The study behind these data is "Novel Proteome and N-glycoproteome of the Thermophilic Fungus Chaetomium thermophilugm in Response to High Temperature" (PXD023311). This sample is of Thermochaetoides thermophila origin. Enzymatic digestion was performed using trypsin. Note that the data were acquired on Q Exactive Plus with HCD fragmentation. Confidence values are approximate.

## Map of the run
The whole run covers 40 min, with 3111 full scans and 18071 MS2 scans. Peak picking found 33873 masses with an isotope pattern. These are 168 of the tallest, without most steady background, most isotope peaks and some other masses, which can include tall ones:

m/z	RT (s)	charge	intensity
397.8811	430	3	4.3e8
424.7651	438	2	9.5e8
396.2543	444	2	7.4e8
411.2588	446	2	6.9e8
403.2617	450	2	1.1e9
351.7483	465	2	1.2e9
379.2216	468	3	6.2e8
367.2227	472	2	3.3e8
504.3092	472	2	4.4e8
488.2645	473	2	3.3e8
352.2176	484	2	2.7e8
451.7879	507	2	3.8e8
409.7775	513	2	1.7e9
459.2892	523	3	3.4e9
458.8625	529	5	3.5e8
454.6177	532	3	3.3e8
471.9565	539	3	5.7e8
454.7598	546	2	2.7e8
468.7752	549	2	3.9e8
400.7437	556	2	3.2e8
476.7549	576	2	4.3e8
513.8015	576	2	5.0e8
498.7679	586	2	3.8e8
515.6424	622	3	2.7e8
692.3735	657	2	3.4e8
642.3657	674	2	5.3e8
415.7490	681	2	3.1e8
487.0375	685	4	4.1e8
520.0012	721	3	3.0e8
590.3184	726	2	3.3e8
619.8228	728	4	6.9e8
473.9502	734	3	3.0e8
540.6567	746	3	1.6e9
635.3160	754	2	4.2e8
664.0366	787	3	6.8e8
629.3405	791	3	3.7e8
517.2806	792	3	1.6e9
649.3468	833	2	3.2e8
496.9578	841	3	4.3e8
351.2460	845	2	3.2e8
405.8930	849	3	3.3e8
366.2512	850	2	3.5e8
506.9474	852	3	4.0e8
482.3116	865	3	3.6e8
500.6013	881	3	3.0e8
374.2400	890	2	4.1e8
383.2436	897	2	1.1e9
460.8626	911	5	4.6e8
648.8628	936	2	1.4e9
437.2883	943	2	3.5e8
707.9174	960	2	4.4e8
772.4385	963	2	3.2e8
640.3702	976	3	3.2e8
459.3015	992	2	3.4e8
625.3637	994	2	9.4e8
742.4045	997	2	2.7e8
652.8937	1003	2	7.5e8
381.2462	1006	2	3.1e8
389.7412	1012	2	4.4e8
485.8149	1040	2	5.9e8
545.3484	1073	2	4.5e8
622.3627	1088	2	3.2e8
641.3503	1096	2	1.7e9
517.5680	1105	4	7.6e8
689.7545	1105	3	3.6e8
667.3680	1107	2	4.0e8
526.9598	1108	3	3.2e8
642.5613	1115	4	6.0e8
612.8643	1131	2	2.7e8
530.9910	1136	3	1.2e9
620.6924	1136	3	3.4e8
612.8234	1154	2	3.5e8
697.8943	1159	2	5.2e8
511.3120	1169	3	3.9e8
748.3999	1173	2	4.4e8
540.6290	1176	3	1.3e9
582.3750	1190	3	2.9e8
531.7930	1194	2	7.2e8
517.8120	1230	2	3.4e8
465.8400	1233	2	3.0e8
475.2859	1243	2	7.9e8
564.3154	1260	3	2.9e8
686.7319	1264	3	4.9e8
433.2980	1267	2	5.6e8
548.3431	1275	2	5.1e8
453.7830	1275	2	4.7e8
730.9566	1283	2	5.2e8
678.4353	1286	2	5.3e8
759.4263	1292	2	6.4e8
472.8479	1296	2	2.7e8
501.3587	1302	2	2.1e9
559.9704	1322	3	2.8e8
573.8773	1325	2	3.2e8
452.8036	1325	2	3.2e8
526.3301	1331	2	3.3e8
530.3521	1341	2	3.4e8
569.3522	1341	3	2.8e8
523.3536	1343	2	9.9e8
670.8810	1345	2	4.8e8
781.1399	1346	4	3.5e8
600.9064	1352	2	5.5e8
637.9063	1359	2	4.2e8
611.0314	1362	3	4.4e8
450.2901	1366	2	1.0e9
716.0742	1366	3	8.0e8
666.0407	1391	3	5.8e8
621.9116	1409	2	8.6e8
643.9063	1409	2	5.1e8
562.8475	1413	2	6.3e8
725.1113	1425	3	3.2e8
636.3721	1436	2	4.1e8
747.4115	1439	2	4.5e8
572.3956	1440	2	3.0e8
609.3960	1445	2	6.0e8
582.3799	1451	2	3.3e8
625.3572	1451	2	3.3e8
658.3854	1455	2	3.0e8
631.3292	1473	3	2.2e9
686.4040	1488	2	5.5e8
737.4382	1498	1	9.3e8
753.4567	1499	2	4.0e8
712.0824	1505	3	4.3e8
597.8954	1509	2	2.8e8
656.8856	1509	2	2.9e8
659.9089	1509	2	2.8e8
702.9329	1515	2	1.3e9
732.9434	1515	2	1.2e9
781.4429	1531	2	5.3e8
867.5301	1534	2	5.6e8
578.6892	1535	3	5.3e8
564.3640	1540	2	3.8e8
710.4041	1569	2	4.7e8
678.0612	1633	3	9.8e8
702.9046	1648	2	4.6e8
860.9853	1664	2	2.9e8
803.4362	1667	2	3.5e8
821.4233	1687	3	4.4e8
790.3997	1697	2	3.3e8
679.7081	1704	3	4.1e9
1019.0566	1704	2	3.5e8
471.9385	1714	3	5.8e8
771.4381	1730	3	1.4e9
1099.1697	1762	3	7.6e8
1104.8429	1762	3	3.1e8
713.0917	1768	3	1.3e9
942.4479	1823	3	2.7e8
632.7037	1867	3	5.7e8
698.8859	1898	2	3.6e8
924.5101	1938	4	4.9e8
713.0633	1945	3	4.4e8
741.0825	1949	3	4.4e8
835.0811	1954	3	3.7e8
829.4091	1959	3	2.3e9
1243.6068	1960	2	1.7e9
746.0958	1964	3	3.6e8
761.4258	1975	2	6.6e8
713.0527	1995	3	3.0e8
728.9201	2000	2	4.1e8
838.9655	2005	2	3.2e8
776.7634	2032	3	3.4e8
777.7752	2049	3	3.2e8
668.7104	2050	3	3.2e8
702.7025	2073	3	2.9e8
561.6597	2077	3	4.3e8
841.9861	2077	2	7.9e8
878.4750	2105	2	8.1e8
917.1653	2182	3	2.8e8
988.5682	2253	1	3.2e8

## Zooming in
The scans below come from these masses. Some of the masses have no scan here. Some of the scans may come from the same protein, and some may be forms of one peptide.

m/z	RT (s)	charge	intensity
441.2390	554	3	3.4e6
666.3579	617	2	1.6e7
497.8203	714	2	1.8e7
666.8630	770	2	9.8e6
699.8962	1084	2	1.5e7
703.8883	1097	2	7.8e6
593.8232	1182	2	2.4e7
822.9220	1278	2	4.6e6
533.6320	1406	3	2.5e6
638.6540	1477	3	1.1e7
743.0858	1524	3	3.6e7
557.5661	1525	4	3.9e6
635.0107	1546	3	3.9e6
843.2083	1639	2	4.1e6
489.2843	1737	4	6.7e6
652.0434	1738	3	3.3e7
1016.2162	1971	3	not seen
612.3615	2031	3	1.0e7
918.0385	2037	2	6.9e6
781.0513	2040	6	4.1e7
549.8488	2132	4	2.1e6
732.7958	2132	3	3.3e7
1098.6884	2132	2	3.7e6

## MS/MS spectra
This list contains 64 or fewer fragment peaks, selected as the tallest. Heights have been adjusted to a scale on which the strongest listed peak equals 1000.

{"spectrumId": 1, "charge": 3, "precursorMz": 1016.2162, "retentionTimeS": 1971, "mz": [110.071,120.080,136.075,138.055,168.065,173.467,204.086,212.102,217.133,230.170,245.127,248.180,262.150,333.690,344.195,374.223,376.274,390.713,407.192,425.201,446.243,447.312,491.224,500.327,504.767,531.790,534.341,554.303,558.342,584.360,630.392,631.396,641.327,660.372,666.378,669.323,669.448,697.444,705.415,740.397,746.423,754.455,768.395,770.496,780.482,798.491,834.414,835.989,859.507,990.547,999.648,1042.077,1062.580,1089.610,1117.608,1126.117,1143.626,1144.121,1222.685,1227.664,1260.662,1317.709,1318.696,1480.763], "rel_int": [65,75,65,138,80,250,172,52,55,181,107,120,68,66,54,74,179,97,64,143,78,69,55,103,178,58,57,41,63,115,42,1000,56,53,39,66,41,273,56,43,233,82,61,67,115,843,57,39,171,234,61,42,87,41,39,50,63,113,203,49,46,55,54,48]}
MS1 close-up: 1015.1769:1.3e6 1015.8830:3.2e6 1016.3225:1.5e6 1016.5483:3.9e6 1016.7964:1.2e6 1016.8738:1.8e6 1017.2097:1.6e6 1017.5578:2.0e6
Proposed sequence: unknown

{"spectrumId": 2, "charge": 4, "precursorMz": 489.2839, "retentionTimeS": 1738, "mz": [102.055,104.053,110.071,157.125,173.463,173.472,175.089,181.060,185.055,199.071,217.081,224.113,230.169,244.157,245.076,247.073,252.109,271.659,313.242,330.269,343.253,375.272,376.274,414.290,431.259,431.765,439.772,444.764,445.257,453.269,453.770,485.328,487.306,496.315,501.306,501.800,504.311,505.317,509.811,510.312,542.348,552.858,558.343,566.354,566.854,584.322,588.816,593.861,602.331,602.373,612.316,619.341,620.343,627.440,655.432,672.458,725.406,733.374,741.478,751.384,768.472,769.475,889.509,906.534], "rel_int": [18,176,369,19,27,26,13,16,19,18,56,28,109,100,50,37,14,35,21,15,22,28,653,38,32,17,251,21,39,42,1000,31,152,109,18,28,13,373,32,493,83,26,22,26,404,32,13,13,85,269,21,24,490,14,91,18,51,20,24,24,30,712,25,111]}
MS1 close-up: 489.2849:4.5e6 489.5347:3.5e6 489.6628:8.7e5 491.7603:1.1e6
Proposed sequence: (tmt)-LAAGLNHILAMDEK(tmt) (0.99)
Protein: Putative regulator of chromosome condensation protein (CTHT_0044600, G0S954, Chaetomium thermophilum)
Matched peaks:
376.274: y1
505.317: y2
620.343: y3
751.384: y4
343.253: b1
414.290: b2
485.328: b3
542.348: b4
655.432: b5
769.475: b6
906.534: b7
453.770: b7(2+)
510.312: b8(2+)
566.854: b9(2+)
602.373: b10(2+)
725.406: b12(2+)
487.306: y2-H2O
244.157: y2-H2O(2+)
602.331: y3-H2O
733.374: y4-H2O
584.322: y8-H2O(2+)
889.509: b7-NH3
444.764: b7-H2O(2+)
445.257: b7-NH3(2+)
501.306: b8-H2O(2+)
501.800: b8-NH3(2+)
558.343: b9-NH3(2+)
593.861: b10-NH3(2+)
627.440: a5
741.478: a6
217.081: int. DE-CO
224.113: int. NH-CO
245.076: int. DE
247.073: int. MD
252.109: int. NH
102.055: E immonium
104.053: M immonium
110.071: H immonium
230.169: intact tag

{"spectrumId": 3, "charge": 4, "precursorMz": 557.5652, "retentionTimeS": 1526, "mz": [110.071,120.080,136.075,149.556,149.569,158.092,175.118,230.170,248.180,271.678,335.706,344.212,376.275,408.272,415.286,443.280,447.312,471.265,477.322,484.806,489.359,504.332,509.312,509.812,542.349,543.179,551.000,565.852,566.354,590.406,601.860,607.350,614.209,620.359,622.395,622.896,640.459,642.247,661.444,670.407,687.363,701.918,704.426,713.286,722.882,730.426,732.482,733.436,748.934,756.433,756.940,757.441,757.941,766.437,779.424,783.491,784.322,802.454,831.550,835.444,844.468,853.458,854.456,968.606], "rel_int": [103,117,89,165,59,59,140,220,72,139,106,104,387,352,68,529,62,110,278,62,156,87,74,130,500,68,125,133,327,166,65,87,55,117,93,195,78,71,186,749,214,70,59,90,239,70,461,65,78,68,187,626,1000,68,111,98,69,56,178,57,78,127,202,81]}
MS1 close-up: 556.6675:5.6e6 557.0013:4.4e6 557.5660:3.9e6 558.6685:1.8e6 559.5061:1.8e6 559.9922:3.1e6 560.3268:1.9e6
Proposed sequence: (tmt)-NVVQIAC(cam)GGMHVAALTK(tmt) (0.99)
Protein: Putative regulator of chromosome condensation protein (CTHT_0044600, G0S954, Chaetomium thermophilum)
Matched peaks:
376.275: y1
477.322: y2
590.406: y3
661.444: y4
732.482: y5
831.550: y6
968.606: y7
484.806: y7(2+)
607.350: y10(2+)
687.363: y11(2+)
722.882: y12(2+)
779.424: y13(2+)
344.212: b1
443.280: b2
542.349: b3
670.407: b4
783.491: b5
415.286: a2
110.071: H immonium
230.170: intact tag

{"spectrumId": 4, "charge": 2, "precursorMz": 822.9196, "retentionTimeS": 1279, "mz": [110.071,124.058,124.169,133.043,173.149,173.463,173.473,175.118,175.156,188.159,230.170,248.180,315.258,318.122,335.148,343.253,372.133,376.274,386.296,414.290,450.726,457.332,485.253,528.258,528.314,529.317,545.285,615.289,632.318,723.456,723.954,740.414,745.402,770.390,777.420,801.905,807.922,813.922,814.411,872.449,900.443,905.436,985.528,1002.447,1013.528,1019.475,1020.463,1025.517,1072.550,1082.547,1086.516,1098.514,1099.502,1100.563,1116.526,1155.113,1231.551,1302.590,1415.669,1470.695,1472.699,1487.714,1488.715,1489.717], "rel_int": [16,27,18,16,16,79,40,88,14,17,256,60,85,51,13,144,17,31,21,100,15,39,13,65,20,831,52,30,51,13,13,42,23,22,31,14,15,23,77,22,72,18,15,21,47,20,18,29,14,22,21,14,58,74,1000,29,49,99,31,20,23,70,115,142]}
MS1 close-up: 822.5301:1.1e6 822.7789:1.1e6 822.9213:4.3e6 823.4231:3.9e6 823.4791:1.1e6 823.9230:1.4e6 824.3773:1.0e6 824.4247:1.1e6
Proposed sequence: (tmt)-LADPNC(cam)ISPLC(cam)R (0.99)
Protein: chitinase (CTHT_0037570, G0S7Z7, Chaetomium thermophilum)
Matched peaks:
175.118: y1
335.148: y2
545.285: y4
632.318: y5
745.402: y6
905.436: y7
1019.475: y8
1116.526: y9
1231.551: y10
1302.590: y11
343.253: b1
414.290: b2
529.317: b3
740.414: b5
900.443: b6
1013.528: b7
1100.563: b8
318.122: y2-NH3
528.258: y4-NH3
615.289: y5-NH3
1002.447: y8-NH3
1098.514: y9-H2O
1099.502: y9-NH3
1082.547: b8-H2O
315.258: a1
386.296: a2
872.449: a6
985.528: a7
813.922: precursor-H2O(2+)
814.411: precursor-NH3(2+)
372.133: int. PNC(cam)
133.043: C(cam) immonium
230.170: intact tag

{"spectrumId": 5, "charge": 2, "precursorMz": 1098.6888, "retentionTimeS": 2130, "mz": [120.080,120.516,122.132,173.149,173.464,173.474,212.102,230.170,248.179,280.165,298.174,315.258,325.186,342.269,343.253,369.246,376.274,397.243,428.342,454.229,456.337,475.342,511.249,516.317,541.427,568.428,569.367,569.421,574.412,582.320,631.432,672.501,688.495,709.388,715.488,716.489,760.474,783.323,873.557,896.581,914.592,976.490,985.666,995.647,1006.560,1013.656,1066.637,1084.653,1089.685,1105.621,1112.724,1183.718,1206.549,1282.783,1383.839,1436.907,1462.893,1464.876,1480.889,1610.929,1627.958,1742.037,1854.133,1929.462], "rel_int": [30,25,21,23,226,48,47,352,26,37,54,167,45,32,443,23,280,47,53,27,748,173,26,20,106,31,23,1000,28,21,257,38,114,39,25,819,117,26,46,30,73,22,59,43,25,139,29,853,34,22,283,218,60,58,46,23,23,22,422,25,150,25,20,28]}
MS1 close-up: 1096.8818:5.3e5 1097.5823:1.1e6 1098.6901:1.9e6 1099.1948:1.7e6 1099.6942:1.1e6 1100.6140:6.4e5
Proposed sequence: (tmt)-ILIFPTVVPNIEGVVK(tmt) (0.99)
Protein: Putative regulator of chromosome condensation protein (CTHT_0044600, G0S954, Chaetomium thermophilum)
Matched peaks:
376.274: y1
475.342: y2
574.412: y3
631.432: y4
760.474: y5
873.557: y6
1084.653: y8
1183.718: y9
1282.783: y10
1383.839: y11
1480.889: y12
1627.958: y13
1854.133: y15
343.253: b1
456.337: b2
569.421: b3
716.489: b4
914.592: b6
1013.656: b7
1112.724: b8
1436.907: b11
1066.637: y8-H2O
1610.929: y13-NH3
896.581: b6-H2O
995.647: b7-H2O
315.258: a1
428.342: a2
541.427: a3
688.495: a4
985.666: a7
1089.685: precursor-H2O(2+)
212.102: int. PN
280.165: int. PTV-H2O
298.174: int. PTV
325.186: int. PNI
397.243: int. PTVV
454.229: int. PNIE
511.249: int. PNIEG
120.080: F immonium
230.170: intact tag

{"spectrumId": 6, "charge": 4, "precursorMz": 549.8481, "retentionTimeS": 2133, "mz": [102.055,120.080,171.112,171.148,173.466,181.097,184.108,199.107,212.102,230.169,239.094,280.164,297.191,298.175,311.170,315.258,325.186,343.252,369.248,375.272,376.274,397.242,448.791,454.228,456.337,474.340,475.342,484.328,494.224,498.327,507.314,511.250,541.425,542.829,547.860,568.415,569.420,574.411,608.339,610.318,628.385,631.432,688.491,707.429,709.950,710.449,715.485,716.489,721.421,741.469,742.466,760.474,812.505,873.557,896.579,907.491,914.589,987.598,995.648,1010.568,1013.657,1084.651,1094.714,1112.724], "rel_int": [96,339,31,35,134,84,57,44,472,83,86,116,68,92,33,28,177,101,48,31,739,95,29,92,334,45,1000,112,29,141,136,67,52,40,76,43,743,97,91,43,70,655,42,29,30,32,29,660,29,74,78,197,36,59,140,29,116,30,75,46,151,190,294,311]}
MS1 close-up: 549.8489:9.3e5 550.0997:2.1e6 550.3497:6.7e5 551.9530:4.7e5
Same neutral mass as scan 5, in a different charge state and at about the same time. The peaks in common include scan 5's b8, y1, y2, y3, y4, y5, y6 and y8.
Proposed sequence: (tmt)-ILIFPTVVPNIEGVVK(tmt) (0.99)
Protein: Putative regulator of chromosome condensation protein (CTHT_0044600, G0S954, Chaetomium thermophilum)
Matched peaks:
376.274: y1
475.342: y2
574.411: y3
631.432: y4
760.474: y5
873.557: y6
987.598: y7
1084.651: y8
542.829: y8(2+)
343.252: b1
456.337: b2
569.420: b3
716.489: b4
914.589: b6
1013.657: b7
1112.724: b8
742.466: y5-H2O
896.579: b6-H2O
995.648: b7-H2O
1094.714: b8-H2O
315.258: a1
541.425: a3
688.491: a4
171.112: int. PT-CO
181.097: int. PT-H2O
184.108: int. PN-CO
199.107: int. PT
212.102: int. PN
280.164: int. PTV-H2O
298.175: int. PTV
311.170: int. VPN
325.186: int. PNI
397.242: int. PTVV
454.228: int. PNIE
511.250: int. PNIEG
608.339: int. PTVVPN
610.318: int. PNIEGV
102.055: E immonium
120.080: F immonium
230.169: intact tag
Further peaks fit a co-eluting peptide: (tmt)-GLVEIAESIMK(tmt) (3+, m/z 550.00): y2 507.314, b4 628.385, y4 707.429, b5 741.469, b6 812.505

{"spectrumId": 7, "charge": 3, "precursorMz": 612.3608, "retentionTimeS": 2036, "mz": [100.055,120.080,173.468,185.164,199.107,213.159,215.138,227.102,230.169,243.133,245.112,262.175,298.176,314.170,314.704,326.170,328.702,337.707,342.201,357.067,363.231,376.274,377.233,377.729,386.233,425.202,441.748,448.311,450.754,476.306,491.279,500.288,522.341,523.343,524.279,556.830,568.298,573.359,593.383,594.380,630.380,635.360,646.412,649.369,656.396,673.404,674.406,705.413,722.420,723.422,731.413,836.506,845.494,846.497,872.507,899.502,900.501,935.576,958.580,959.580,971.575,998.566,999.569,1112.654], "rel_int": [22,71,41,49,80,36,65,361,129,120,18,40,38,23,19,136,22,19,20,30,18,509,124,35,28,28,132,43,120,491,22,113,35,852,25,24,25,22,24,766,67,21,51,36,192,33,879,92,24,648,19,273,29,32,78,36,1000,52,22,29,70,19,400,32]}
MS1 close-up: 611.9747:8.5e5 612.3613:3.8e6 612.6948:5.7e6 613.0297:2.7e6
Proposed sequence: (tmt)-FVPTPEVLEAFK(tmt) (0.99)
Protein: MINDY deubiquitinase domain-containing protein (CTHT_0001620, G0RZ41, Chaetomium thermophilum)
Matched peaks:
376.274: y1
523.343: y2
262.175: y2(2+)
594.380: y3
723.422: y4
836.506: y5
935.576: y6
476.306: b2
573.359: b3
674.406: b4
900.501: b6
999.569: b7
1112.654: b8
705.413: y4-H2O
656.396: b4-H2O
448.311: a2
646.412: a4
872.507: a6
971.575: a7
185.164: int. VL-CO
199.107: int. PT
213.159: int. VL
215.138: int. LE-CO
227.102: int. PE
243.133: int. LE
298.176: int. VPT
314.170: int. LEA
326.170: int. PEV
342.201: int. EVL
425.202: int. PTPE
568.298: int. PEVLE
120.080: F immonium
230.169: intact tag

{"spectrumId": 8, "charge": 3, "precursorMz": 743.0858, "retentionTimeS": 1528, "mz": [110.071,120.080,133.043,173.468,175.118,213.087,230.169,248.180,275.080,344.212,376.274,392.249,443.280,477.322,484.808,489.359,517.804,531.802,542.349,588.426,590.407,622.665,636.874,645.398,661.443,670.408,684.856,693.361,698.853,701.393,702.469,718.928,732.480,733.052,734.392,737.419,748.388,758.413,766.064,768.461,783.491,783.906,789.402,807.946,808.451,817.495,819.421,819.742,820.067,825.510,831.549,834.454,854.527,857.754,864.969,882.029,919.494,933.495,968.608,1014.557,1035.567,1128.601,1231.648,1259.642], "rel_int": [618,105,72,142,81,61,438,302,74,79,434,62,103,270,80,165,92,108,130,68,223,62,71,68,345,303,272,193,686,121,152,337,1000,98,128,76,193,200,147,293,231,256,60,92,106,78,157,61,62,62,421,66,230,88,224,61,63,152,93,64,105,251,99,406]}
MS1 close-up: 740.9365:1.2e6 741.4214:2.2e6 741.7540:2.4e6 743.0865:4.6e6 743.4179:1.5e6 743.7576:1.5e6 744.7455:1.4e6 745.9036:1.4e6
The same neutral mass as scan 3, in a different charge state and at about the same time. The peaks in common include that scan's y1, y2, y3, y4, y5, y6, y7 and y7(2+).
Proposed sequence: (tmt)-NVVQIAC(cam)GGMHVAALTK(tmt) (0.99)
Protein: Putative regulator of chromosome condensation protein (CTHT_0044600, G0S954, Chaetomium thermophilum)
Matched peaks:
376.274: y1
477.322: y2
590.407: y3
661.443: y4
732.480: y5
831.549: y6
968.608: y7
484.808: y7(2+)
344.212: b1
443.280: b2
542.349: b3
670.408: b4
783.491: b5
854.527: b6
1014.557: b7
1128.601: b9
1259.642: b10
698.853: b11(2+)
748.388: b12(2+)
783.906: b13(2+)
819.421: b14(2+)
834.454: y14-H2O(2+)
1231.648: a10
275.080: int. C(cam)GG
110.071: H immonium
133.043: C(cam) immonium
230.169: intact tag

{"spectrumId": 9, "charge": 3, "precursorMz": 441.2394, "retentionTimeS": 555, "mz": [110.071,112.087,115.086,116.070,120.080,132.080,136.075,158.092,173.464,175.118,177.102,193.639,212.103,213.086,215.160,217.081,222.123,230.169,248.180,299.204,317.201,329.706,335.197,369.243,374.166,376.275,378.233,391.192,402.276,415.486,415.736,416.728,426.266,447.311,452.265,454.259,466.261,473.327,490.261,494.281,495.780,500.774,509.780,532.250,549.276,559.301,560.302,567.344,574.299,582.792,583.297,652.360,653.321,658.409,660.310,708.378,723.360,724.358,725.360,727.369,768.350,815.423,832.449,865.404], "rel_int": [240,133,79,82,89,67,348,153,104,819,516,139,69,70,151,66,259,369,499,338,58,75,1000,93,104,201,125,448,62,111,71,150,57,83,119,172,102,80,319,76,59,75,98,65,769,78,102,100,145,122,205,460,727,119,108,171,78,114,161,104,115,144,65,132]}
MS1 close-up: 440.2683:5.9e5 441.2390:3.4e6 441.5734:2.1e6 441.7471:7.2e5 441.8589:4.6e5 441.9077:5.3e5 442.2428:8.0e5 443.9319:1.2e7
Proposed sequence: (tmt)-RAPDYVSER (0.99)
Protein: Uncharacterized protein (CTHT_0061840, G0SFF3, Chaetomium thermophilum)
Matched peaks:
175.118: y1
391.192: y3
490.261: y4
653.321: y5
768.350: y6
865.404: y7
193.639: b1(2+)
335.197: b4(2+)
832.449: b5
416.728: b5(2+)
466.261: b6(2+)
509.780: b7(2+)
574.299: b8(2+)
158.092: y1-NH3
374.166: y3-NH3
652.360: b4-NH3
815.423: b5-NH3
500.774: b7-H2O(2+)
213.086: int. PD
217.081: int. SE
112.087: R-NH3 immonium
136.075: Y immonium
230.169: intact tag

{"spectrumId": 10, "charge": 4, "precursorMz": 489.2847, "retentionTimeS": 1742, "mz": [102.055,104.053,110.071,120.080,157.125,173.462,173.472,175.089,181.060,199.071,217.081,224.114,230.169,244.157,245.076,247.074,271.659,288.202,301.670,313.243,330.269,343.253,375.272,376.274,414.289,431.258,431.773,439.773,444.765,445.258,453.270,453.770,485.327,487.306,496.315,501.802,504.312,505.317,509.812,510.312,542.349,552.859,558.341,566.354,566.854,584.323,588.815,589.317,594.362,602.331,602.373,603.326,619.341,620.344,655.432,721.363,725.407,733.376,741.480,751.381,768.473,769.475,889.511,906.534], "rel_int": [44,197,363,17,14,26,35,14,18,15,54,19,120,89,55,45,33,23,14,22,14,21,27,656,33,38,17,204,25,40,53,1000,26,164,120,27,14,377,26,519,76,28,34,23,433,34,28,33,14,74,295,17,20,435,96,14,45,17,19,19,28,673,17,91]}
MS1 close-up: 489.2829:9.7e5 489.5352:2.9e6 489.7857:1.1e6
The same precursor as scan 2 and at about the same time. Shared peaks include scan 2's b8(2+), b9(2+), b10(2+), b12(2+), y1, y2, y3 and y4.
Proposed sequence: (tmt)-LAAGLNHILAMDEK(tmt) (0.99)
Protein: Putative regulator of chromosome condensation protein (CTHT_0044600, G0S954, Chaetomium thermophilum)
Matched peaks:
376.274: y1
505.317: y2
620.344: y3
751.381: y4
343.253: b1
414.289: b2
485.327: b3
542.349: b4
655.432: b5
769.475: b6
906.534: b7
453.770: b7(2+)
510.312: b8(2+)
566.854: b9(2+)
602.373: b10(2+)
725.407: b12(2+)
487.306: y2-H2O
244.157: y2-H2O(2+)
602.331: y3-H2O
301.670: y3-H2O(2+)
733.376: y4-H2O
584.323: y8-H2O(2+)
889.511: b7-NH3
444.765: b7-H2O(2+)
445.258: b7-NH3(2+)
501.802: b8-NH3(2+)
558.341: b9-NH3(2+)
741.480: a6
217.081: int. DE-CO
245.076: int. DE
247.074: int. MD
102.055: E immonium
104.053: M immonium
110.071: H immonium
230.169: intact tag

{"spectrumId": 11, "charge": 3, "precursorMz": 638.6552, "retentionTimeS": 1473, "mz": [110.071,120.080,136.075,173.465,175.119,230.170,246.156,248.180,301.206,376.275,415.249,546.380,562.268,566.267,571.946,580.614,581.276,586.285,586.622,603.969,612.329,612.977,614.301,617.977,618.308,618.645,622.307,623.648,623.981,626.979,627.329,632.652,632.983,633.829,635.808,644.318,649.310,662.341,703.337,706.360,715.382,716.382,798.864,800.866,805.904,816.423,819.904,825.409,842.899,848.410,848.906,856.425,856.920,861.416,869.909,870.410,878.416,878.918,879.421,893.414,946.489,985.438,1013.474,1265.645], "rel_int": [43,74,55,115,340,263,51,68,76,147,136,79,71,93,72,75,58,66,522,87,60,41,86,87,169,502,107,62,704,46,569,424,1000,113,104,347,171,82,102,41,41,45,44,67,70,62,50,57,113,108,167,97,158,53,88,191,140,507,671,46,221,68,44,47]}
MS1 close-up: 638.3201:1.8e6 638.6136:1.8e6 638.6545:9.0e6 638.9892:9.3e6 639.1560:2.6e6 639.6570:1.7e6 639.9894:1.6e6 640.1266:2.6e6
Proposed sequence: (tmt)-GANAC(cam)ILC(cam)YSITDAR (0.40) / anything else (0.60)
Protein: Putative GTP-binding protein (CTHT_0032360, G0S560, Chaetomium thermophilum), if the peptide is right
Matched peaks:
175.119: y1
246.156: y2
662.341: y6
825.409: y7
985.438: y8
703.337: b5
816.423: b6
632.652: precursor-H2O(3+)
136.075: Y immonium
230.170: intact tag

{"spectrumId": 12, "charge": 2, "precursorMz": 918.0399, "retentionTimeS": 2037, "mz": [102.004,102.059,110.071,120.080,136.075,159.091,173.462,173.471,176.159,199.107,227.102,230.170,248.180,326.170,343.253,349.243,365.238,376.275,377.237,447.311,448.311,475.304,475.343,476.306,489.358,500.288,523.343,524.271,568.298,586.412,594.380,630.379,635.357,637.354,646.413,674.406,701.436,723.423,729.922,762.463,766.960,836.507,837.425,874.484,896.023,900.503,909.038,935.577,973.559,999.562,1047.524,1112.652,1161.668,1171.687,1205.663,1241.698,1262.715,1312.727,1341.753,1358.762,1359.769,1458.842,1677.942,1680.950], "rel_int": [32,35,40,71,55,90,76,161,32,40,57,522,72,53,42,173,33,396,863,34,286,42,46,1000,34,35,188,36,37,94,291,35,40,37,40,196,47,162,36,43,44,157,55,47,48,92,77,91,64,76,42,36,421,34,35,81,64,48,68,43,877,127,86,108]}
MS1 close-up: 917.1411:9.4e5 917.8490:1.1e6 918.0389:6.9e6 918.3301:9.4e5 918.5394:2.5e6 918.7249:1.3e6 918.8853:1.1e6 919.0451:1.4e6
Same neutral mass as scan 7, in a different charge state and at about the same time. Shared peaks include that scan's b7, b8, y1, y2, y3, y4, y5 and y6.
Proposed sequence: (tmt)-FVPTPEVLEAFK(tmt) (0.99)
Protein: MINDY deubiquitinase domain-containing protein (CTHT_0001620, G0RZ41, Chaetomium thermophilum)
Matched peaks:
376.275: y1
523.343: y2
594.380: y3
723.423: y4
836.507: y5
935.577: y6
1161.668: y8
1262.715: y9
1359.769: y10
1458.842: y11
729.922: y11(2+)
377.237: b1
476.306: b2
674.406: b4
900.503: b6
999.562: b7
1112.652: b8
1241.698: b9
1312.727: b10
1341.753: y10-H2O
349.243: a1
448.311: a2
646.413: a4
909.038: precursor-H2O(2+)
199.107: int. PT
227.102: int. PE
326.170: int. PEV
524.271: int. PTPEV
568.298: int. PEVLE
637.354: int. PTPEVL
120.080: F immonium
230.170: intact tag

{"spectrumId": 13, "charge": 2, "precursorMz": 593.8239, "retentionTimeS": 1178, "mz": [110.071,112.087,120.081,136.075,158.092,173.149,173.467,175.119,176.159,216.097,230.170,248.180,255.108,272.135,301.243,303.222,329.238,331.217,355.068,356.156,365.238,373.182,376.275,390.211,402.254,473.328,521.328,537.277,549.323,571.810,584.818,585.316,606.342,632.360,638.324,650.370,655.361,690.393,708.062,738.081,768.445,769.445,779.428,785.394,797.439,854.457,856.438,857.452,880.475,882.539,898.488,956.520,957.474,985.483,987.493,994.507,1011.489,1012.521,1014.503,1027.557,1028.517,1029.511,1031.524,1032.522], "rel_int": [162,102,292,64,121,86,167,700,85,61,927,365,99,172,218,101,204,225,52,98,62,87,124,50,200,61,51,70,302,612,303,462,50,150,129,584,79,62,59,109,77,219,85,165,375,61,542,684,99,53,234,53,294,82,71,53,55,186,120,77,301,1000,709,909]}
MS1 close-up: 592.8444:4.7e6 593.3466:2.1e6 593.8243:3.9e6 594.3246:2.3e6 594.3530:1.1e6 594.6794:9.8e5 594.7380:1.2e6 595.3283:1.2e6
Proposed sequence: (tmt)-TAFTFTNR (0.99)
Protein: Vacuolar protein sorting-associated protein 27 (CTHT_0044300, G0S926, Chaetomium thermophilum)
Matched peaks:
175.119: y1
390.211: y3
537.277: y4
638.324: y5
785.394: y6
856.438: y7
331.217: b1
402.254: b2
549.323: b3
650.370: b4
797.439: b5
898.488: b6
1012.521: b7
158.092: y1-NH3
272.135: y2-NH3
373.182: y3-NH3
632.360: b4-H2O
779.428: b5-H2O
880.475: b6-H2O
303.222: a1
521.328: a3
769.445: a5
584.818: precursor-H2O(2+)
585.316: precursor-NH3(2+)
112.087: R-NH3 immonium
120.081: F immonium
230.170: intact tag

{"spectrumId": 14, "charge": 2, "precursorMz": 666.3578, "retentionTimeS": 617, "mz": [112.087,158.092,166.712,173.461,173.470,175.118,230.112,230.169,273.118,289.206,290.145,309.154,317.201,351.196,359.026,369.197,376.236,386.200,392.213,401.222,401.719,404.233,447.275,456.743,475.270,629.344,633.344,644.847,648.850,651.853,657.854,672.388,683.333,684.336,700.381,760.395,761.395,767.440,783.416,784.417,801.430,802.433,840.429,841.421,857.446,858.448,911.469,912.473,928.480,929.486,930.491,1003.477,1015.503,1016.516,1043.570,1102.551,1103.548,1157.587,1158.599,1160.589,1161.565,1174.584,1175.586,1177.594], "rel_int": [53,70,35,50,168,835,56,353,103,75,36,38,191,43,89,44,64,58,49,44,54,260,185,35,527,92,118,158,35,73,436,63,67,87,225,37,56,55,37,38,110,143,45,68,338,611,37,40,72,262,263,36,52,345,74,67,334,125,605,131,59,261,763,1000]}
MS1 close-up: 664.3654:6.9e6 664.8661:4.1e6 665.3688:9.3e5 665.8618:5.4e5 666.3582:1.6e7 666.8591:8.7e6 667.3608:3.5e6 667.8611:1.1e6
Proposed sequence: (tmt)-SSAPGATQLDR (0.99)
Protein: Uncharacterized protein (CTHT_0012200, G0S135, Chaetomium thermophilum)
Matched peaks:
175.118: y1
290.145: y2
760.395: y7
857.446: y8
928.480: y9
317.201: b1
404.233: b2
475.270: b3
629.344: b5
700.381: b6
801.430: b7
929.486: b8
1157.587: b10
158.092: y1-NH3
273.118: y2-NH3
386.200: y3-NH3
783.416: b7-H2O
911.469: b8-H2O
289.206: a1
376.236: a2
447.275: a3
672.388: a6
230.112: int. GAT
112.087: R-NH3 immonium
230.169: intact tag
784.417: b7-H2O M+1
912.473: b8-H2O M+1
930.491: b8 M+1

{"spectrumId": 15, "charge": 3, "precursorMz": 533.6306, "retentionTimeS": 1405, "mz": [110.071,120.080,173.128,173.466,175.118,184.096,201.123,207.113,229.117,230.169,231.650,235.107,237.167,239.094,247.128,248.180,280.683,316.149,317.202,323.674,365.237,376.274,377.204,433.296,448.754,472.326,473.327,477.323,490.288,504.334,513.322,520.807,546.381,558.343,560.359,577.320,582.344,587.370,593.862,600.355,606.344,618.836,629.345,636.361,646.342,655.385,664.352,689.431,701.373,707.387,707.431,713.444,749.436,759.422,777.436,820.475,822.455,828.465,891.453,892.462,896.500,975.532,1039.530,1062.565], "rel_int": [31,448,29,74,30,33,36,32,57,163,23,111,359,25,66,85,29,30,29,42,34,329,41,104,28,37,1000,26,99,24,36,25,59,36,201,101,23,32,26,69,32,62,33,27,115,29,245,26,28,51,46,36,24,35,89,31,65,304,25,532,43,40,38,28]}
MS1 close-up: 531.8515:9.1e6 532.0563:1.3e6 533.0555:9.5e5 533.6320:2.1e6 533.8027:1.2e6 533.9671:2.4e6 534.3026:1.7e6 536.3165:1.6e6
Proposed sequence: (tmt)-M(ox)ISSIDFSPK(tmt) (0.99)
Protein: Putative dynein intermediate chain protein (CTHT_0056990, G0SCF1, Chaetomium thermophilum)
Matched peaks:
376.274: y1
473.327: y2
237.167: y2(2+)
560.359: y3
280.683: y3(2+)
707.431: y4
822.455: y5
377.204: b1
490.288: b2
577.320: b3
664.352: b4
777.436: b5
892.462: b6
1039.530: b7
513.322: b3-CH4SO
600.355: b4-CH4SO
646.342: b4-H2O
759.422: b5-H2O
828.465: b6-CH4SO
975.532: b7-CH4SO
1062.565: b8-CH4SO
636.361: a4
749.436: a5
173.128: int. IS-CO
201.123: int. IS
207.113: int. FS-CO
229.117: int. ID
235.107: int. FS
316.149: int. SID
120.080: F immonium
230.169: intact tag

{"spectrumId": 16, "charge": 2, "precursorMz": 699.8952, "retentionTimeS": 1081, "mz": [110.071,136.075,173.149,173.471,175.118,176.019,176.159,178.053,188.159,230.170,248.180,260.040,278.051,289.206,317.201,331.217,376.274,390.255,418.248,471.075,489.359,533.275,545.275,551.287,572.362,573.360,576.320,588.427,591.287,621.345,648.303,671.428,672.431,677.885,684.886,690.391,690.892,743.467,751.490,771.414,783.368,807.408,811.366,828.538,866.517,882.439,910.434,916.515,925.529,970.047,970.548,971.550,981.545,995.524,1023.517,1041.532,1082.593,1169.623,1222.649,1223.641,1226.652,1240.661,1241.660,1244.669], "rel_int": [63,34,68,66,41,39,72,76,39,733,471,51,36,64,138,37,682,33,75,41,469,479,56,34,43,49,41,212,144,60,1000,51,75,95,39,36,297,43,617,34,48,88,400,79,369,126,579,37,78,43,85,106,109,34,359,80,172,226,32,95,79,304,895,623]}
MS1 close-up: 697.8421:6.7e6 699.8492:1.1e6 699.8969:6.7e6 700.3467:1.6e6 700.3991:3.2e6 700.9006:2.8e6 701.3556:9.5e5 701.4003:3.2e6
Proposed sequence: (tmt)-STDDYVIK(tmt) (0.99)
Protein: NTF2 domain-containing protein (CTHT_0065500, G0SG92, Chaetomium thermophilum)
Matched peaks:
376.274: y1
489.359: y2
588.427: y3
751.490: y4
866.517: y5
981.545: y6
1082.593: y7
317.201: b1
418.248: b2
533.275: b3
648.303: b4
811.366: b5
910.434: b6
1023.517: b7
289.206: a1
390.255: a2
783.368: a5
882.439: a6
995.524: a7
690.892: precursor-H2O(2+)
136.075: Y immonium
230.170: intact tag

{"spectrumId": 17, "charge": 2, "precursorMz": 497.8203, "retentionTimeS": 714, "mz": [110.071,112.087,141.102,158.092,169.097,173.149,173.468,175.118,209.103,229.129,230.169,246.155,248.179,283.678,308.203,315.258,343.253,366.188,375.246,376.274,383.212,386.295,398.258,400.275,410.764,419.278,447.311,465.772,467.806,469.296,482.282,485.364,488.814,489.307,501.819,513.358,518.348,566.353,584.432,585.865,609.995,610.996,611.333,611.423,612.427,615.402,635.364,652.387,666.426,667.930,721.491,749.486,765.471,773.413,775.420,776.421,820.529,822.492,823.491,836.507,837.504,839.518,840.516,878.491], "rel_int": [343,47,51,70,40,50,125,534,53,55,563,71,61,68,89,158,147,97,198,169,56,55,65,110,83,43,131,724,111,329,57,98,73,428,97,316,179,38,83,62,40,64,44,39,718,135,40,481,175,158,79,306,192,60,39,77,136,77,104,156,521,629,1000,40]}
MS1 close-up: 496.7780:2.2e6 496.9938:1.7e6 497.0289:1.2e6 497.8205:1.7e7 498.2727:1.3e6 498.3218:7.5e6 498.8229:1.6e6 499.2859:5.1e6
Proposed sequence: (tmt)-IGIVHAR (0.99)
Protein: 6,7-dimethyl-8-ribityllumazine synthase (CTHT_0010210, G0S0J2, Chaetomium thermophilum)
Matched peaks:
175.118: y1
246.155: y2
383.212: y3
482.282: y4
652.387: y6
343.253: b1
400.275: b2
513.358: b3
612.427: b4
749.486: b5
375.246: b5(2+)
820.529: b6
410.764: b6(2+)
158.092: y1-NH3
229.129: y2-NH3
366.188: y3-NH3
635.364: y6-NH3
315.258: a1
485.364: a3
584.432: a4
721.491: a5
488.814: precursor-H2O(2+)
489.307: precursor-NH3(2+)
110.071: H immonium
112.087: R-NH3 immonium
230.169: intact tag

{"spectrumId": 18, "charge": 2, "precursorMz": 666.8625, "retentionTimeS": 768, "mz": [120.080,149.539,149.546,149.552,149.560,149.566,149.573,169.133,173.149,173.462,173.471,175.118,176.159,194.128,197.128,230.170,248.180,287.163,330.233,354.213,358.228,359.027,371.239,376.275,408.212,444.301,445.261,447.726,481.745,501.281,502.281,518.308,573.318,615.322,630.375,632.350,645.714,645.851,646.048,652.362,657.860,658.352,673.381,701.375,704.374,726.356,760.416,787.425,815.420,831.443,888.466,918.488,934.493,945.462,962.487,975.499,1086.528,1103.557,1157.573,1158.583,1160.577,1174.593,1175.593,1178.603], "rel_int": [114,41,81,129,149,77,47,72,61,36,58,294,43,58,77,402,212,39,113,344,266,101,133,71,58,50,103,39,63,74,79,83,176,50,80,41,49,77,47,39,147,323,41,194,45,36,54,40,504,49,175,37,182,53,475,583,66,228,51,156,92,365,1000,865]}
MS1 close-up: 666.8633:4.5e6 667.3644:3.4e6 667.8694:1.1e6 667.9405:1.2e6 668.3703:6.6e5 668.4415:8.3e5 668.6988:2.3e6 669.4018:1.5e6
Proposed sequence: (tmt)-QSGAQNFPVR (0.99)
Protein: Putative dynein intermediate chain protein (CTHT_0056990, G0SCF1, Chaetomium thermophilum)
Matched peaks:
175.118: y1
371.239: y3
518.308: y4
632.350: y5
760.416: y6
831.443: y7
888.466: y8
975.499: y9
358.228: b1
445.261: b2
502.281: b3
573.318: b4
701.375: b5
815.420: b6
962.487: b7
354.213: y3-NH3
501.281: y4-NH3
615.322: y5-NH3
945.462: b7-NH3
330.233: a1
673.381: a5
787.425: a6
934.493: a7
657.860: precursor-H2O(2+)
658.352: precursor-NH3(2+)
169.133: int. PV-CO
197.128: int. PV
120.080: F immonium
230.170: intact tag

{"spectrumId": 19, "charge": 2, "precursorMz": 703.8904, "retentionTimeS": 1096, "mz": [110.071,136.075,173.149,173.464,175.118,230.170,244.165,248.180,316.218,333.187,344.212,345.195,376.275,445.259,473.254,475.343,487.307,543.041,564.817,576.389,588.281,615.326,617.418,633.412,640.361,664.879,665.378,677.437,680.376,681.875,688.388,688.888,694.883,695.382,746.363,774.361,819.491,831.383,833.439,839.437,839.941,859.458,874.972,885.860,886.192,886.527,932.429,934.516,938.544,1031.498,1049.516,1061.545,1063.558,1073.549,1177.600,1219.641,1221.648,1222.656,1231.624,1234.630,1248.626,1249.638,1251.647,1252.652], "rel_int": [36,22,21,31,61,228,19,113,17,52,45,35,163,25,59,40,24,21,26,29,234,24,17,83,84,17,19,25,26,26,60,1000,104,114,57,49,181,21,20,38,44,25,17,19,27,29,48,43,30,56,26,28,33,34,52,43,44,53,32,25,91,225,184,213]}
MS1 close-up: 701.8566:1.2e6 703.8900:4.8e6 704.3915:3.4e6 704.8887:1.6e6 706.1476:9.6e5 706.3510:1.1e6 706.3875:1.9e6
Proposed sequence: (tmt)-NEDWGTVK(tmt) (0.90)
Protein: Putative dynein intermediate chain protein (CTHT_0056990, G0SCF1, Chaetomium thermophilum)
Matched peaks:
376.275: y1
475.343: y2
576.389: y3
633.412: y4
819.491: y5
934.516: y6
1063.558: y7
344.212: b1
473.254: b2
588.281: b3
774.361: b4
831.383: b5
932.429: b6
1031.498: b7
316.218: a1
445.259: a2
746.363: a4
694.883: precursor-H2O(2+)
230.170: intact tag
695.382: precursor-H2O(2+) M+1

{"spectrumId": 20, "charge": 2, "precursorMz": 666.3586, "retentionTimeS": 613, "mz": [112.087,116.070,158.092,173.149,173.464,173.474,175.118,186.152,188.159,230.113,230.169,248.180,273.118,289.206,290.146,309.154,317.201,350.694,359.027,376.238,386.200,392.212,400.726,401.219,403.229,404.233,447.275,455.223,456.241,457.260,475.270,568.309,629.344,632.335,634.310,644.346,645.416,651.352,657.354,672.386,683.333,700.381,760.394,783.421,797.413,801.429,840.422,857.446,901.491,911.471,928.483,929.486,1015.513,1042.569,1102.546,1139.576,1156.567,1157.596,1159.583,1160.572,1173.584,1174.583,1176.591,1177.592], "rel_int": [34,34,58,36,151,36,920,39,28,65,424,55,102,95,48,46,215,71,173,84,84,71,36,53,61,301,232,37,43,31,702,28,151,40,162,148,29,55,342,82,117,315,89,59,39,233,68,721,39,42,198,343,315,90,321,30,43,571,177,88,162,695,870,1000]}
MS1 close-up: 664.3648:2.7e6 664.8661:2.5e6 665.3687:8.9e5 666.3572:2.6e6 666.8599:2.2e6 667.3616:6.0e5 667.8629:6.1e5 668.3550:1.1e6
Same precursor as scan 14 and at about the same time. Recurring here: scan 14's b7, b8, b10, y1, y2, y7, y8 and y9.
Proposed sequence: (tmt)-SSAPGATQLDR (0.99)
Protein: Uncharacterized protein (CTHT_0012200, G0S135, Chaetomium thermophilum)
Matched peaks:
175.118: y1
290.146: y2
403.229: y3
632.335: y5
760.394: y7
857.446: y8
928.483: y9
1015.513: y10
317.201: b1
404.233: b2
475.270: b3
629.344: b5
700.381: b6
801.429: b7
929.486: b8
1042.569: b9
1157.596: b10
158.092: y1-NH3
273.118: y2-NH3
386.200: y3-NH3
840.422: y8-NH3
457.260: b3-H2O
783.421: b7-H2O
911.471: b8-H2O
289.206: a1
376.238: a2
447.275: a3
672.386: a6
901.491: a8
657.354: precursor-H2O(2+)
230.113: int. TQ
455.223: int. PGATQ
568.309: int. PGATQL
112.087: R-NH3 immonium
230.169: intact tag

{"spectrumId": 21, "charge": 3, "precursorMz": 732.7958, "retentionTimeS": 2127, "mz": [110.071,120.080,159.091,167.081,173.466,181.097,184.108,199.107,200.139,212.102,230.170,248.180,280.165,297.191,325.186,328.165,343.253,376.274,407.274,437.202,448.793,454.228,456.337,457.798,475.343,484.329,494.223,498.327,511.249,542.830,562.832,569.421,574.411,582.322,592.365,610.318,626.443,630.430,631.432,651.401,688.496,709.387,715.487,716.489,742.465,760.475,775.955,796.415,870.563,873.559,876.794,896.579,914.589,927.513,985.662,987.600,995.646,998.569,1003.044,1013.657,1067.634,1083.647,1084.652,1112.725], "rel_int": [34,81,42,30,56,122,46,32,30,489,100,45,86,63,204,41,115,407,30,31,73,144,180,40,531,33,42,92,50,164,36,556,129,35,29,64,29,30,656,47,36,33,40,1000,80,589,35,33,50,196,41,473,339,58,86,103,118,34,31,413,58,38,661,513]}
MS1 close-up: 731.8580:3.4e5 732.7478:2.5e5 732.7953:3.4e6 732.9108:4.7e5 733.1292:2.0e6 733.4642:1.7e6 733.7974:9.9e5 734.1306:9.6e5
Same neutral mass as scan 6, in a different charge state and at about the same time. The peaks in common include that scan's y2, y3, y4, y5, y6, y7, y8 and y8(2+).
Proposed sequence: (tmt)-ILIFPTVVPNIEGVVK(tmt) (0.99)
Protein: Putative regulator of chromosome condensation protein (CTHT_0044600, G0S954, Chaetomium thermophilum)
Matched peaks:
376.274: y1
475.343: y2
574.411: y3
631.432: y4
760.475: y5
873.559: y6
987.600: y7
1084.652: y8
542.830: y8(2+)
592.365: y9(2+)
343.253: b1
456.337: b2
569.421: b3
716.489: b4
914.589: b6
1013.657: b7
1112.725: b8
742.465: y5-H2O
1067.634: y8-NH3
896.579: b6-H2O
995.646: b7-H2O
688.496: a4
985.662: a7
181.097: int. PT-H2O
184.108: int. PN-CO
199.107: int. PT
212.102: int. PN
325.186: int. PNI
454.228: int. PNIE
511.249: int. PNIEG
610.318: int. PNIEGV
120.080: F immonium
230.170: intact tag

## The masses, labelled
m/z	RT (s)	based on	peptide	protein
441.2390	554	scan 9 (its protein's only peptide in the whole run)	(tmt)-RAPDYVSER	Uncharacterized protein (G0SFF3) (rests on one peptide)
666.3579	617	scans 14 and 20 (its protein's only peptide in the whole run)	(tmt)-SSAPGATQLDR	Uncharacterized protein (G0S135) (rests on one peptide)
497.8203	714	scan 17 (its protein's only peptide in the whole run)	(tmt)-IGIVHAR	6,7-dimethyl-8-ribityllumazine synthase (G0S0J2) (rests on one peptide)
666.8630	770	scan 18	(tmt)-QSGAQNFPVR	Putative dynein intermediate chain protein (G0SCF1)
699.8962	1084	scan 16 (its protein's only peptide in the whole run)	(tmt)-STDDYVIK(tmt)	NTF2 domain-containing protein (G0SG92) (rests on one peptide)
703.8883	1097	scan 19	(tmt)-NEDWGTVK(tmt)	Putative dynein intermediate chain protein (G0SCF1)
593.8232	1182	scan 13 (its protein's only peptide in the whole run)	(tmt)-TAFTFTNR	Vacuolar protein sorting-associated protein 27 (G0S926) (rests on one peptide)
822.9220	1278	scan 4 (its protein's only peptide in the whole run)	(tmt)-LADPNC(cam)ISPLC(cam)R	chitinase (G0S7Z7) (rests on one peptide)
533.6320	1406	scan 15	(tmt)-M(ox)ISSIDFSPK(tmt)	Putative dynein intermediate chain protein (G0SCF1)
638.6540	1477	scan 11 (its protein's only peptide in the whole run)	(tmt)-GANAC(cam)ILC(cam)YSITDAR (only a guess)	Putative GTP-binding protein (G0S560), if the peptide is right (rests on one peptide)
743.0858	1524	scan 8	(tmt)-NVVQIAC(cam)GGMHVAALTK(tmt)	Putative regulator of chromosome condensation protein (G0S954)
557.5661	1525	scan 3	(tmt)-NVVQIAC(cam)GGMHVAALTK(tmt)	Putative regulator of chromosome condensation protein (G0S954)
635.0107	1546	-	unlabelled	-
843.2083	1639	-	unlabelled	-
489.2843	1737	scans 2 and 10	(tmt)-LAAGLNHILAMDEK(tmt)	Putative regulator of chromosome condensation protein (G0S954)
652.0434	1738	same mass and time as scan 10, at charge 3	(tmt)-LAAGLNHILAMDEK(tmt)	Putative regulator of chromosome condensation protein (G0S954)
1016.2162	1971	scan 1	unlabelled	-
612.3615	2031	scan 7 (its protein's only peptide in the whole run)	(tmt)-FVPTPEVLEAFK(tmt)	MINDY deubiquitinase domain-containing protein (G0RZ41) (rests on one peptide)
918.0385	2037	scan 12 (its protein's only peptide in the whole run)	(tmt)-FVPTPEVLEAFK(tmt)	MINDY deubiquitinase domain-containing protein (G0RZ41) (rests on one peptide)
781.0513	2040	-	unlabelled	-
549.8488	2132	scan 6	(tmt)-ILIFPTVVPNIEGVVK(tmt)	Putative regulator of chromosome condensation protein (G0S954)
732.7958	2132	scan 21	(tmt)-ILIFPTVVPNIEGVVK(tmt)	Putative regulator of chromosome condensation protein (G0S954)
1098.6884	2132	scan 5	(tmt)-ILIFPTVVPNIEGVVK(tmt)	Putative regulator of chromosome condensation protein (G0S954)

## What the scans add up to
- Scans 2, 3, 5, 6, 8, 10 and 21: 3 peptides of Putative regulator of chromosome condensation protein (CTHT_0044600, G0S954, Chaetomium thermophilum). These scans cover residues 233-249, 369-382 and 533-548 of its 623 residues.
- Scans 15, 18 and 19: 3 peptides of Putative dynein intermediate chain protein (CTHT_0056990, G0SCF1, Chaetomium thermophilum). These scans cover residues 203-212, 294-303 and 683-690 of its 707 residues.